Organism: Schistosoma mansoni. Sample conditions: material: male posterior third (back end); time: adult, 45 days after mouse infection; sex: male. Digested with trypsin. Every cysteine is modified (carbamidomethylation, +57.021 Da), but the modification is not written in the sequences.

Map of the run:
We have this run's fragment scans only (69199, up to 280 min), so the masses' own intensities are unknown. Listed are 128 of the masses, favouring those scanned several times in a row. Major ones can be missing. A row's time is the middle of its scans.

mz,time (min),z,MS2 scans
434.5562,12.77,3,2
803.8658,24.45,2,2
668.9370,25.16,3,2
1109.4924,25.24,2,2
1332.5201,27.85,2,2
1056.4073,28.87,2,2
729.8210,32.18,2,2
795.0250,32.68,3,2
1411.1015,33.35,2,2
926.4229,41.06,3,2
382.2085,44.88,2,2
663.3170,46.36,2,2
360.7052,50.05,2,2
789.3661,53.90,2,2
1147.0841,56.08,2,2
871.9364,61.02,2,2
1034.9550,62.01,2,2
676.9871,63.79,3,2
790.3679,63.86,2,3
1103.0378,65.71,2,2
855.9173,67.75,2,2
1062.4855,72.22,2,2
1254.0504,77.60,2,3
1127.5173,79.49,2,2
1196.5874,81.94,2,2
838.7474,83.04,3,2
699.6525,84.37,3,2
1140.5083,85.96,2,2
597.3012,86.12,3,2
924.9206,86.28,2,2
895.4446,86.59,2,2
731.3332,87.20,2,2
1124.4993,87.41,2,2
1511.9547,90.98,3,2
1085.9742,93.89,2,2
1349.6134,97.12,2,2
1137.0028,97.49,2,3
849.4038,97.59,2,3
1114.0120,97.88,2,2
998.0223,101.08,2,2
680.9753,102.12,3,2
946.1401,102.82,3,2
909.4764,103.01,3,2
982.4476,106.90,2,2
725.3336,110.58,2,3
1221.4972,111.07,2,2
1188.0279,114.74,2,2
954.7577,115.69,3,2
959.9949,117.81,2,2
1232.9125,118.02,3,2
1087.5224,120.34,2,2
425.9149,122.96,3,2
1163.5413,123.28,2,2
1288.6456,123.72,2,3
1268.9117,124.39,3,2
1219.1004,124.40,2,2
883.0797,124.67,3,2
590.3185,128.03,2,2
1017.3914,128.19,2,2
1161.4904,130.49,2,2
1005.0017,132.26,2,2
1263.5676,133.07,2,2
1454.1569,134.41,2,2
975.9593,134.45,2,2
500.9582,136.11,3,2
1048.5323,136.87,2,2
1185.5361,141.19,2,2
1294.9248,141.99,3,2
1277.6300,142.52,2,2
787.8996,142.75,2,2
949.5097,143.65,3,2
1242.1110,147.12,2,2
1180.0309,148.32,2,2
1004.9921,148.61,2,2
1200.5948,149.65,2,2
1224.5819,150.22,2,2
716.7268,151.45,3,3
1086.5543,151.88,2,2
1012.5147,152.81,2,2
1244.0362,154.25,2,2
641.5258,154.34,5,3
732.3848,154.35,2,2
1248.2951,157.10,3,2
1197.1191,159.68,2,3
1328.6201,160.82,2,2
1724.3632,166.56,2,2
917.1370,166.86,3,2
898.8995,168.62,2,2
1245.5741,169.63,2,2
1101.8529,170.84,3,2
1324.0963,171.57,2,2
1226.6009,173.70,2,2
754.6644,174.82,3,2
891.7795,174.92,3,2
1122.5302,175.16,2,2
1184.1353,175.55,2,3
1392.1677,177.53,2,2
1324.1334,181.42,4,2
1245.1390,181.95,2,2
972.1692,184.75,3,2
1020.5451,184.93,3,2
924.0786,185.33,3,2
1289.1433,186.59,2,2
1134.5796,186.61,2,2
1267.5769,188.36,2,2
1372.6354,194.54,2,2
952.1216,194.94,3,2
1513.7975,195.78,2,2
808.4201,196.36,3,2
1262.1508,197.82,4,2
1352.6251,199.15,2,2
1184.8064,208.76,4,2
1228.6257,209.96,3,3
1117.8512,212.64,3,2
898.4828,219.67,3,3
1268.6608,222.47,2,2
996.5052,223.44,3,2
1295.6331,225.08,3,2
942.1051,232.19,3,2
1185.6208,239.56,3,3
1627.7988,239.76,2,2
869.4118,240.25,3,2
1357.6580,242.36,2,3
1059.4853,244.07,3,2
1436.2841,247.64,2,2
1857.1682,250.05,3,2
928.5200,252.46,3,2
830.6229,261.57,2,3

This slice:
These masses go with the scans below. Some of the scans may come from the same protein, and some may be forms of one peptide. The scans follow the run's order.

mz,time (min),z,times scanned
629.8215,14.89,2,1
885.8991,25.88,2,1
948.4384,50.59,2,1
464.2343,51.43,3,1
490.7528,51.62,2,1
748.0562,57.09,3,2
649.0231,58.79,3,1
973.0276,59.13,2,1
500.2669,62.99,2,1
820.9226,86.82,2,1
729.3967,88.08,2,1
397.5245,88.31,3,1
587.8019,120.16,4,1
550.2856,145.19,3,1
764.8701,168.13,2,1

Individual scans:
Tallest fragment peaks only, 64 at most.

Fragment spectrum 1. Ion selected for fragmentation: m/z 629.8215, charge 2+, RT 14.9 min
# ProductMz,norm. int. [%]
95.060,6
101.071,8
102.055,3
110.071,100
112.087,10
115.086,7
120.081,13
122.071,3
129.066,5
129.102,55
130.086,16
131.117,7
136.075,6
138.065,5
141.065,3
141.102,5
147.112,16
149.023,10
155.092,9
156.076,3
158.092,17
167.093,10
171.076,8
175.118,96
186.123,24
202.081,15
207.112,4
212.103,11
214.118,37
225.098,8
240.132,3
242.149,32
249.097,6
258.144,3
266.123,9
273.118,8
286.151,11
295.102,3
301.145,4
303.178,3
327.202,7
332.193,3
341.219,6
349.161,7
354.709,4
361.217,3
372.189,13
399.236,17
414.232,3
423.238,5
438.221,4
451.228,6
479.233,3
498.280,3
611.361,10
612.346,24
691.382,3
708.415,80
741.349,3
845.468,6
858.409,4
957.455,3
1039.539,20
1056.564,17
Matches:
1) SDPNHPLHSVR: very likely
Protein: RNA helicase (A0A5K4FB34)
Annotated peaks: 110.071 is immonium H, 175.118 is y(1), 708.415 is y(6), 1039.539 is y(9)-NH3, 158.092 is y(1)-NH3, 1056.564 is y(9), 212.103 is internal PN, 611.361 is y(5), 112.087 is immonium R-NH3, 225.098 is internal HS, 349.161 is internal PNH, 845.468 is y(7), 423.238 is y(7)++, 354.709 is y(6)++, 498.280 is y(4), 414.232 is y(7)-H2O++, 361.217 is y(3), 691.382 is y(6)-NH3

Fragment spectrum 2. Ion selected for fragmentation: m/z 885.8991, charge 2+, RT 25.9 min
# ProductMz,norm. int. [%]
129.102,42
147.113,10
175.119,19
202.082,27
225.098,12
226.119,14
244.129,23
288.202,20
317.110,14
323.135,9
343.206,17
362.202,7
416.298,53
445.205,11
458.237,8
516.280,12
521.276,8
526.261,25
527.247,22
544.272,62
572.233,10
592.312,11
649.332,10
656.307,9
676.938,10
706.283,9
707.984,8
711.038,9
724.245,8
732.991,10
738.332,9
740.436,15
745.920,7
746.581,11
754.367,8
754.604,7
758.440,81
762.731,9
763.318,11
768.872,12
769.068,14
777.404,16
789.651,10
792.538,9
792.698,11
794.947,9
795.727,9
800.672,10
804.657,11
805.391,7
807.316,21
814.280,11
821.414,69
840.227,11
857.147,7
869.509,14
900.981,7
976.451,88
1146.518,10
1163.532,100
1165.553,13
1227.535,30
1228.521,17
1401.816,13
Matches:
1) NSDKVPSANSDAYQM(+15.99)K: very likely
Protein: Calcium-transporting ATPase (A0A5K4F3X6)
Annotated peaks: 1163.532 is y(11)-CH4SO, 544.272 is b(5), 129.102 is y(1)-H2O, 1227.535 is y(11), 202.082 is b(2), 526.261 is b(5)-H2O, 527.247 is b(5)-NH3, 317.110 is b(3), 516.280 is a(5), 445.205 is b(4), 592.312 is y(5)-CH4SO, 147.113 is y(1), 656.307 is y(5), 521.276 is y(4)-CH4SO

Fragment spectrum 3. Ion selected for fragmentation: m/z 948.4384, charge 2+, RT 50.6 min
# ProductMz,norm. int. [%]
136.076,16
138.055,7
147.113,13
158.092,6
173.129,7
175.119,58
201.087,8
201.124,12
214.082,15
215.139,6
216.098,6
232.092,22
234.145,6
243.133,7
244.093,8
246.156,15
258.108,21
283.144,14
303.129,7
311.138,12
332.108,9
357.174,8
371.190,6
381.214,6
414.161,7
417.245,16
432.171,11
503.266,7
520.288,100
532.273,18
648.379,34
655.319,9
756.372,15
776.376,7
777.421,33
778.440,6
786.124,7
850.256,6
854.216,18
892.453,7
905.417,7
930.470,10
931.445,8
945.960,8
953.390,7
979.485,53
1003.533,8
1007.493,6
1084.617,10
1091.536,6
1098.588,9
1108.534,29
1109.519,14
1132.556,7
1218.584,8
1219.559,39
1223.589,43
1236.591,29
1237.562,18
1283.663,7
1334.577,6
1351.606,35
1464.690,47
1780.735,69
Matches:
1) SSGAELDQESDEKPFTR: near certain
Protein: RNA helicase (A0A5K4FB34)
Annotated peaks: 520.288 is y(4), 175.119 is y(1), 979.485 is y(8), 1464.690 is y(12), 1219.559 is y(10)-NH3, 1351.606 is y(11), 648.379 is y(5), 777.421 is y(6), 1236.591 is y(10), 1108.534 is y(9), 232.092 is b(3), 258.108 is internal QE, 214.082 is b(3)-H2O, 432.171 is b(5), 332.108 is internal ESD, 201.087 is internal AE, 357.174 is internal LDQ, 1218.584 is y(10)-H2O, 244.093 is internal DQ, 303.129 is b(4), 243.133 is internal EL, 414.161 is b(5)-H2O, 503.266 is y(4)-NH3, 892.453 is y(7), 158.092 is y(1)-NH3, 1334.577 is y(11)-NH3, 215.139 is internal EL-CO, 216.098 is internal SGA, 371.190 is internal GAEL

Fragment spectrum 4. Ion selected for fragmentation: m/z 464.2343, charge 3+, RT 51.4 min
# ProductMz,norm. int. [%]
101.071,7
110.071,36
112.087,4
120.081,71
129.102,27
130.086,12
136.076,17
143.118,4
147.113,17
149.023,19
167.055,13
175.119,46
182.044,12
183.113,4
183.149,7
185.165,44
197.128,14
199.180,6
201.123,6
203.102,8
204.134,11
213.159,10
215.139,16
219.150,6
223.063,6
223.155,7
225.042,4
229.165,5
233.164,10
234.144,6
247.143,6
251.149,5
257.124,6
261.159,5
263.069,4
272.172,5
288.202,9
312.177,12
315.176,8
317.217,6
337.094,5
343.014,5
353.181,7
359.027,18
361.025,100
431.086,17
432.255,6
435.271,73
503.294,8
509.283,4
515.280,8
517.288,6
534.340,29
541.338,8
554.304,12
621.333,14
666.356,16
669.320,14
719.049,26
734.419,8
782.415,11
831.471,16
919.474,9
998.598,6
Matches:
1) M(+15.99)GLGPHIDLEHR: very likely
Protein: Calcium-transporting ATPase (A0A5K4F3X6)
Annotated peaks: 175.119 is y(1), 110.071 is immonium H, 312.177 is y(2), 554.304 is y(4), 782.415 is y(6), 919.474 is y(7), 112.087 is immonium R-NH3

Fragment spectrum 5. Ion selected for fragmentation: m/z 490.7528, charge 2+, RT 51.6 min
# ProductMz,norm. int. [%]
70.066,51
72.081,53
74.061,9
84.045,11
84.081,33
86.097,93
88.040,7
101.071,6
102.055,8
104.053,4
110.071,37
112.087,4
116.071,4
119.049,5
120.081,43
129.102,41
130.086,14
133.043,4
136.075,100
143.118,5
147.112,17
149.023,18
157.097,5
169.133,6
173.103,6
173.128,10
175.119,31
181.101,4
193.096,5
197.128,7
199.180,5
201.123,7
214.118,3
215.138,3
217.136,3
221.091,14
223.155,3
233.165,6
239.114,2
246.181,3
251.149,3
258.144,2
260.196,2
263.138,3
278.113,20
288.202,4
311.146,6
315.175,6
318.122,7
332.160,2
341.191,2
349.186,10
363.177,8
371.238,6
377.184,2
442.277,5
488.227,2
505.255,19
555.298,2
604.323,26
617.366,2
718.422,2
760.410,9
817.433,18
Matches:
1) YGGVVGLCR: near certain
Protein: Calcium-transporting ATPase (A0A5K4F3X6)
Annotated peaks: 136.075 is immonium Y, 86.097 is immonium L/I, 72.081 is immonium V, 129.102 is internal GV-CO, 175.119 is y(1), 604.323 is y(5), 278.113 is b(3), 505.255 is y(4), 817.433 is y(8), 221.091 is b(2), 349.186 is a(4), 760.410 is y(7), 318.122 is y(2)-NH3, 193.096 is a(2), 157.097 is internal GV, 112.087 is immonium R-NH3, 133.043 is immonium C(cam), 214.118 is internal GGV, 377.184 is b(4), 488.227 is y(4)-NH3

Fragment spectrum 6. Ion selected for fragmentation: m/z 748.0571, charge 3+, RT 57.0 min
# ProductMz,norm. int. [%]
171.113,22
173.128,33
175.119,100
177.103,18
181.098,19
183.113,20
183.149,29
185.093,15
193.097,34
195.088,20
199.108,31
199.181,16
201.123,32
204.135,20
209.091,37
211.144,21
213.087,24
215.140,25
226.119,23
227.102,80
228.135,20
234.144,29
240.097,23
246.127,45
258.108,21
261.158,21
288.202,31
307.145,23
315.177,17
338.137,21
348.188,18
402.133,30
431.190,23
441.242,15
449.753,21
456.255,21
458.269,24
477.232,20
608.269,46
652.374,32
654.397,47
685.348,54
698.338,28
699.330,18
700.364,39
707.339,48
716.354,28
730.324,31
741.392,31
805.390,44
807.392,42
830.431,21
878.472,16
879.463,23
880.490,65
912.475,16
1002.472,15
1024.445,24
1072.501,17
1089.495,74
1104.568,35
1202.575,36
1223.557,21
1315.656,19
Matches:
1) KNETKDPILLSGTHVMEGSGK at M+1: near certain
Protein: Calcium-transporting ATPase (A0A5K4F3X6)
Annotated peaks: 1089.495 is y(11), 707.339 is y(7), 608.269 is y(6), 1202.575 is y(12), 716.354 is b(6), 698.338 is b(6)-H2O, 226.119 is b(2)-NH3, 204.135 is y(2), 477.232 is y(5), 1315.656 is y(13), 348.188 is y(4), 699.330 is b(6)-NH3, 1002.472 is y(10)

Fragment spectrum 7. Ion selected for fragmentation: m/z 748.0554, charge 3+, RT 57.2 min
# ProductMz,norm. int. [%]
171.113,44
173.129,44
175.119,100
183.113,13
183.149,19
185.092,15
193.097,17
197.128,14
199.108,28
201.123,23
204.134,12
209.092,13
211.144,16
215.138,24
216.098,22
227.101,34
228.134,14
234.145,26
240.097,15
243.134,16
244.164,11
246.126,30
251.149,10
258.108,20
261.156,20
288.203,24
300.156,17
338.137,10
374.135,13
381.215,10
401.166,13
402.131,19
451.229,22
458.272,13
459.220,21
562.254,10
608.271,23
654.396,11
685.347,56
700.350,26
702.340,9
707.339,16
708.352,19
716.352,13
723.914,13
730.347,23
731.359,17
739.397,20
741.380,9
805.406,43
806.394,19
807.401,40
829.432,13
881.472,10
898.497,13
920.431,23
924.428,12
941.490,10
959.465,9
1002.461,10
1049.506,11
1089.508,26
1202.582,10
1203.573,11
Matches:
1) KNETKDPILLSGTHVMEGSGK at M+1: very likely
Protein: Calcium-transporting ATPase (A0A5K4F3X6)
Annotated peaks: 1089.508 is y(11), 608.271 is y(6), 459.220 is y(5)-H2O, 707.339 is y(7), 716.352 is b(6), 204.134 is y(2), 1002.461 is y(10), 1202.582 is y(12)

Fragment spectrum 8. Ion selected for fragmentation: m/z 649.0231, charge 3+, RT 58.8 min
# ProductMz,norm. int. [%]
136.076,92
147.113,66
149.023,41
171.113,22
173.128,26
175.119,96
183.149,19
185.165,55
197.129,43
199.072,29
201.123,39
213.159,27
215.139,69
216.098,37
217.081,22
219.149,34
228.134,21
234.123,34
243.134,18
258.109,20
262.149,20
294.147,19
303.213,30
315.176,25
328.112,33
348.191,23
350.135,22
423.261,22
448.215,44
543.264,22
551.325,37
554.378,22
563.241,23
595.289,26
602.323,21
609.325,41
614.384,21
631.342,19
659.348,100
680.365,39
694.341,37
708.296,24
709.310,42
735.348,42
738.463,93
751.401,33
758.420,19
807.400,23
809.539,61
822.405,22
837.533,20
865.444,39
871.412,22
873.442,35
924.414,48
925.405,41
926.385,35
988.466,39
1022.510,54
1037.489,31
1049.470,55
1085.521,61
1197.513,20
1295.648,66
Matches:
1) KRPTVVGVNENAAGEYIK: very likely
Protein: Calcium-transporting ATPase (A0A5K4F3X6)
Annotated peaks: 738.463 is b(7), 136.076 is immonium Y, 147.113 is y(1), 809.539 is a(8), 609.325 is y(5), 865.444 is y(8), 680.365 is y(6), 751.401 is y(7), 423.261 is y(3), 350.135 is internal GEY, 837.533 is b(8), 258.109 is internal AGE

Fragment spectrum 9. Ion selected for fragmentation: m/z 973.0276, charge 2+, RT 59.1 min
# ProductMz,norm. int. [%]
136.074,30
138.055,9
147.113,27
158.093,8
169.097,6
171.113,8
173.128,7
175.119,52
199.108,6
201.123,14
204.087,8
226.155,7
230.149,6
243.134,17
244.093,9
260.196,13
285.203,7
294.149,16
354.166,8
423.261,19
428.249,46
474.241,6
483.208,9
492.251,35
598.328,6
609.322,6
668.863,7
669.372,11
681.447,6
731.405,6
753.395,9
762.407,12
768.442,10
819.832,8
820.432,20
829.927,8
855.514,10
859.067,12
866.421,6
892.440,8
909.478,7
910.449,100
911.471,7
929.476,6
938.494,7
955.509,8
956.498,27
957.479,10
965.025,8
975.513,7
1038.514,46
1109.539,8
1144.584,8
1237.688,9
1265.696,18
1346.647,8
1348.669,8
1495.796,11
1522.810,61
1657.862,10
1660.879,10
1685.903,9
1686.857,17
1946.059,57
Same neutral mass as scan 8, in a different charge state and at about the same time. The peaks in common include scan 8's y(1), y(3) and y(5).
Matches:
1) KRPTVVGVNENAAGEYIK: very likely
Protein: Calcium-transporting ATPase (A0A5K4F3X6)
Annotated peaks: 1522.810 is b(15), 136.074 is immonium Y, 147.113 is y(1), 423.261 is y(3), 1265.696 is b(12), 260.196 is y(2), 1660.879 is y(16), 753.395 is b(15)-NH3++, 1346.647 is y(13)-NH3, 285.203 is b(2), 668.863 is b(13)++, 609.322 is y(5), 681.447 is b(6)

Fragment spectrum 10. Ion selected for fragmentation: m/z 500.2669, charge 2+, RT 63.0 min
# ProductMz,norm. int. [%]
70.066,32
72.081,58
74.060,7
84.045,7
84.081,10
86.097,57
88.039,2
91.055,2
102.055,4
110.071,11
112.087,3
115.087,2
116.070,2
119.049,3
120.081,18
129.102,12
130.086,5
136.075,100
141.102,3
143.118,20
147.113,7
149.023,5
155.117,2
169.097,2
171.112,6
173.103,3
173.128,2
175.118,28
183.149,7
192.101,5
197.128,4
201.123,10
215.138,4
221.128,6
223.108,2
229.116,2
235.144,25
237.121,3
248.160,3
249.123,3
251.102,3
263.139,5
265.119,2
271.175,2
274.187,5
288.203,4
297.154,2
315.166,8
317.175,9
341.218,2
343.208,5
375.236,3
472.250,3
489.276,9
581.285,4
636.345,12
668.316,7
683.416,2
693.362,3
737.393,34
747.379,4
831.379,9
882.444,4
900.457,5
Matches:
1) VYTFNSIR: near certain
Protein: Calcium-transporting ATPase (A0A5K4F3X6)
Annotated peaks: 136.075 is immonium Y, 72.081 is immonium V, 86.097 is immonium L/I, 737.393 is y(6), 175.118 is y(1), 235.144 is a(2), 120.081 is immonium F, 636.345 is y(5), 201.123 is internal SI, 489.276 is y(4), 315.166 is internal NSI, 74.060 is immonium T, 221.128 is internal TF-CO, 900.457 is y(7), 263.139 is b(2), 882.444 is y(7)-H2O, 288.203 is y(2), 472.250 is y(4)-NH3, 112.087 is immonium R-NH3, 237.121 is internal YT-CO, 249.123 is internal TF, 375.236 is y(3), 271.175 is y(2)-NH3, 173.128 is internal SI-CO, 297.154 is internal NSI-H2O, 265.119 is internal YT

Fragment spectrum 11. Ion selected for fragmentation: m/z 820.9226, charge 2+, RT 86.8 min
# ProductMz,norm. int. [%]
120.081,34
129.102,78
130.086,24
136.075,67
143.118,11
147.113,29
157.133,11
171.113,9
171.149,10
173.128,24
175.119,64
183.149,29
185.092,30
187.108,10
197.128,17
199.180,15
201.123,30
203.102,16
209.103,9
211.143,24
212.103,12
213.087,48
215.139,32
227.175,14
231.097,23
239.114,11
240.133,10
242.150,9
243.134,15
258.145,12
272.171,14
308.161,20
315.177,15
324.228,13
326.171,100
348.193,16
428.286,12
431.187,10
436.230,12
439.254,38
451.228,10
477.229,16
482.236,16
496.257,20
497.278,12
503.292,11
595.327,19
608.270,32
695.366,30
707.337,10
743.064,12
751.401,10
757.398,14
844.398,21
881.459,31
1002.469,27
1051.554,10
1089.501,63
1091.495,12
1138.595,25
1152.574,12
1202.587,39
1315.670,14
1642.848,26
Matches:
1) DPILLSGTHVMEGSGK: near certain
Protein: Calcium-transporting ATPase (A0A5K4F3X6)
Annotated peaks: 326.171 is b(3), 129.102 is y(1)-H2O, 1089.501 is y(11), 213.087 is b(2), 1202.587 is y(12), 439.254 is b(4), 608.270 is y(6), 185.092 is a(2), 147.113 is y(1), 1002.469 is y(10), 130.086 is y(1)-NH3, 844.398 is y(8), 308.161 is b(3)-H2O, 477.229 is y(5), 348.193 is y(4), 1315.670 is y(13), 324.228 is internal PIL, 258.145 is internal LSG, 187.108 is y(2)-NH3, 707.337 is y(7), 240.133 is internal LSG-H2O

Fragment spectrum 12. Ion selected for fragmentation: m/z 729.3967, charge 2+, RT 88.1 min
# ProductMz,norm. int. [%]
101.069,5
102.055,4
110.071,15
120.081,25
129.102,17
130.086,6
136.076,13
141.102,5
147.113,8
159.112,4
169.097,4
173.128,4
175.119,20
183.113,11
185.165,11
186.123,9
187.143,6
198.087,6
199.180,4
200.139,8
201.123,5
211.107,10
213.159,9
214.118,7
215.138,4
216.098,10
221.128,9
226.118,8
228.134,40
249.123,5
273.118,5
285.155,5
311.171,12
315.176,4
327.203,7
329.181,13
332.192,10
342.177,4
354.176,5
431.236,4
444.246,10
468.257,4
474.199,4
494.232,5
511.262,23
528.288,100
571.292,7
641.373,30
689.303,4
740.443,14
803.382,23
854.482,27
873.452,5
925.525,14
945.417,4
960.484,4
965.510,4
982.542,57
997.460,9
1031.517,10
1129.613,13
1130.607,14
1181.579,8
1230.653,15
Matches:
1) INTFGANVIPQQR: near certain
Protein: Calcium-transporting ATPase (A0A5K4F3X6)
Annotated peaks: 528.288 is y(4), 982.542 is y(9), 228.134 is b(2), 641.373 is y(5), 854.482 is y(7), 120.081 is immonium F, 511.262 is y(4)-NH3, 175.119 is y(1), 1230.653 is y(11), 740.443 is y(6), 925.525 is y(8), 1130.607 is y(10) isotope, 329.181 is b(3), 1129.613 is y(10), 311.171 is b(3)-H2O, 185.165 is internal VI-CO, 216.098 is internal NT, 211.107 is b(2)-NH3, 221.128 is internal TF-CO, 213.159 is internal VI, 186.123 is internal NV-CO, 200.139 is a(2), 226.118 is internal PQ, 327.203 is internal NVI, 214.118 is internal NV, 198.087 is internal NT-H2O, 285.155 is internal ANV, 249.123 is internal TF, 354.176 is internal PQQ, 342.177 is internal GANV, 965.510 is y(9)-NH3, 431.236 is y(3)

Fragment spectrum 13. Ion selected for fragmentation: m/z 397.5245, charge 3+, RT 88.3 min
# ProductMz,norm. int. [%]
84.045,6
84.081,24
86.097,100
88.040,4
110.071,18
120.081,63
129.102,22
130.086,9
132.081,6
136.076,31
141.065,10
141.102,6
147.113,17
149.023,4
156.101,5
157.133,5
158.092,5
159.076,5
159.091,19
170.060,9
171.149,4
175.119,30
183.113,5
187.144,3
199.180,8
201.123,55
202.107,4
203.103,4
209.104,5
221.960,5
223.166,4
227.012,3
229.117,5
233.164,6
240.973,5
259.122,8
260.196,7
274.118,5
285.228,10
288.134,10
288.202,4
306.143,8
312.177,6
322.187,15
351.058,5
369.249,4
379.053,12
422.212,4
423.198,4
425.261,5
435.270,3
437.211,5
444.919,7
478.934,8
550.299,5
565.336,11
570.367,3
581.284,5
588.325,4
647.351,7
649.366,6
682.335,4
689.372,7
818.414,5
Matches:
1) ADWETYLHR: near certain
Protein: RNA helicase (A0A5K4FB34)
Annotated peaks: 86.097 is immonium L/I, 136.076 is immonium Y, 175.119 is y(1), 159.091 is immonium W, 110.071 is immonium H, 689.372 is y(5), 84.045 is immonium E-H2O, 312.177 is y(2), 159.076 is a(2), 818.414 is y(6), 158.092 is y(1)-NH3, 425.261 is y(3), 88.040 is immonium D, 588.325 is y(4)

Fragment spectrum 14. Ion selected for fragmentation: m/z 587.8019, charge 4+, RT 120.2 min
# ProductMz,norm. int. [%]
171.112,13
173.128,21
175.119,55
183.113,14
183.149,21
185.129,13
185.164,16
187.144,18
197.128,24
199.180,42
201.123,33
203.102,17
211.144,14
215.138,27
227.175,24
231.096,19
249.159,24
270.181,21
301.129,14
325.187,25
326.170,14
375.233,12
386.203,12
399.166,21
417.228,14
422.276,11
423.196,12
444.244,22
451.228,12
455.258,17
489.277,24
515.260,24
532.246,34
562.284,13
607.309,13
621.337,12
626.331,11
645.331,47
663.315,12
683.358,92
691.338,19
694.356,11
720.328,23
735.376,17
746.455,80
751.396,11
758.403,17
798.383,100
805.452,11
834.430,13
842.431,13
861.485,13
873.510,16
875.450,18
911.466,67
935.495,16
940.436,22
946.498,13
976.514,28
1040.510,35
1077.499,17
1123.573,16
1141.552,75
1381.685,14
Matches:
1) SDKIPLNYYITEIDGHNTVR: near certain
Protein: Putative syntenin-2 (Syndecan-binding protein 2) (G4VKT1)
Annotated peaks: 798.383 is y(7), 683.358 is y(6), 1141.552 is y(10), 911.466 is y(8), 175.119 is y(1), 1040.510 is y(9), 325.187 is internal PLN, 489.277 is y(4), 444.244 is b(4), 375.233 is y(3), 423.196 is internal IDGH, 751.396 is b(7)-NH3, 626.331 is y(5)
Probable co-eluting peptide: VGIIGGSGFDDPNLFKK (3+, m/z 588.65): 270.181 is b(3), 422.276 is y(3), 746.455 is y(6), 861.485 is y(7), 976.514 is y(8), 1123.573 is y(9)

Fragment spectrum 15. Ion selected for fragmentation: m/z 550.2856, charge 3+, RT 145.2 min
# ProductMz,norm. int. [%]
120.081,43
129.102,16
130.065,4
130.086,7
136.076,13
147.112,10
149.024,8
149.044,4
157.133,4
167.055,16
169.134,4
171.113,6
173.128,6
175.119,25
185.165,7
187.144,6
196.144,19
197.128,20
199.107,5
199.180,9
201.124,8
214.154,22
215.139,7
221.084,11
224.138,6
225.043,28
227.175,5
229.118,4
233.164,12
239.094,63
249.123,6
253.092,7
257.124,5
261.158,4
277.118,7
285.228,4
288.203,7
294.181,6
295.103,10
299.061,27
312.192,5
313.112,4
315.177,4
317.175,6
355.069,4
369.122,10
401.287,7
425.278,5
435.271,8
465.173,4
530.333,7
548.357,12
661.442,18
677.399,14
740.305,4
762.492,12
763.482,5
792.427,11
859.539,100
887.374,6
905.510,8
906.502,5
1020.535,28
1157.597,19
Matches:
1) LFETHDLDFEILR at M+1: near certain
Protein: RNA helicase (A0A5K4FB34)
Annotated peaks: 120.081 is immonium F, 1020.535 is y(8), 175.119 is y(1), 1157.597 is y(9), 677.399 is y(5), 233.164 is a(2), 792.427 is y(6), 905.510 is y(7), 530.333 is y(4), 288.203 is y(2), 401.287 is y(3), 261.158 is b(2)

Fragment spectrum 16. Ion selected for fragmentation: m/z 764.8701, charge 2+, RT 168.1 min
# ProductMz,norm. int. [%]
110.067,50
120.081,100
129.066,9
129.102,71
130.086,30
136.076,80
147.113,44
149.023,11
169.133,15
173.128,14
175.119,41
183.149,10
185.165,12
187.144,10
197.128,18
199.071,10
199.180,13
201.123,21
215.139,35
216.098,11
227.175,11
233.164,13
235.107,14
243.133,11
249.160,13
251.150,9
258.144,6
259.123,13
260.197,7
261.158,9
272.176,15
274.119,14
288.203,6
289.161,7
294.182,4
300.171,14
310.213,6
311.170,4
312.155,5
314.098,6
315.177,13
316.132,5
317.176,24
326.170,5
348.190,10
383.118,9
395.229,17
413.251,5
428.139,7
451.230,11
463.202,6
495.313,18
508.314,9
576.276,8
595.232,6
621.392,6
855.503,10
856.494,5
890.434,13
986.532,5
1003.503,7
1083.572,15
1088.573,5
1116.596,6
Matches:
1) ESDNPMSFLLFTK: near certain
Protein: Calcium-transporting ATPase (A0A5K4F3X6)
Annotated peaks: 120.081 is immonium F, 129.102 is y(1)-H2O, 147.113 is y(1), 130.086 is y(1)-NH3, 395.229 is y(3), 1083.572 is y(9), 199.071 is b(2)-H2O, 855.503 is y(7), 348.190 is internal SFL, 508.314 is y(4), 428.139 is b(4)-H2O, 314.098 is b(3)-H2O, 621.392 is y(5), 463.202 is internal PMSF, 316.132 is internal PMS, 986.532 is y(8)

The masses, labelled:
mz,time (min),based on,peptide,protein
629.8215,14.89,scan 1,SDPNHPLHSVR,RNA helicase (A0A5K4FB34)
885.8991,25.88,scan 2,NSDKVPSANSDAYQM(+15.99)K,Calcium-transporting ATPase (A0A5K4F3X6)
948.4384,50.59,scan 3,SSGAELDQESDEKPFTR,RNA helicase (A0A5K4FB34)
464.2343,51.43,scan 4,M(+15.99)GLGPHIDLEHR,Calcium-transporting ATPase (A0A5K4F3X6)
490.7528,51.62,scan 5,YGGVVGLCR,Calcium-transporting ATPase (A0A5K4F3X6)
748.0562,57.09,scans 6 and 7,KNETKDPILLSGTHVMEGSGK at M+1,Calcium-transporting ATPase (A0A5K4F3X6)
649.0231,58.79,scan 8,KRPTVVGVNENAAGEYIK,Calcium-transporting ATPase (A0A5K4F3X6)
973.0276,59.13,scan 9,KRPTVVGVNENAAGEYIK,Calcium-transporting ATPase (A0A5K4F3X6)
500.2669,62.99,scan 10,VYTFNSIR,Calcium-transporting ATPase (A0A5K4F3X6)
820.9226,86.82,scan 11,DPILLSGTHVMEGSGK,Calcium-transporting ATPase (A0A5K4F3X6)
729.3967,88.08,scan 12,INTFGANVIPQQR,Calcium-transporting ATPase (A0A5K4F3X6)
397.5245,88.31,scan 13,ADWETYLHR,RNA helicase (A0A5K4FB34)
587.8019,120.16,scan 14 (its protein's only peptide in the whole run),SDKIPLNYYITEIDGHNTVR,Putative syntenin-2 (Syndecan-binding protein 2) (G4VKT1) (rests on one peptide)
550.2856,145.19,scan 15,LFETHDLDFEILR at M+1,RNA helicase (A0A5K4FB34)
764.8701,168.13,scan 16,ESDNPMSFLLFTK,Calcium-transporting ATPase (A0A5K4F3X6)

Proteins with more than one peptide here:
- Scans 1, 3, 13 and 15: 4 peptides of RNA helicase (A0A5K4FB34). These scans cover residues 22-38, 52-75 and 405-413 of its 460 residues.
- Scans 2, 4, 5, 6, 7, 8, 9, 10, 11, 12 and 16: 9 peptides of Calcium-transporting ATPase (A0A5K4F3X6). These scans cover residues 48-56, 75-87, 237-257, 308-323, 562-569, 578-590, 1075-1092 and 1148-1159 of its 1186 residues.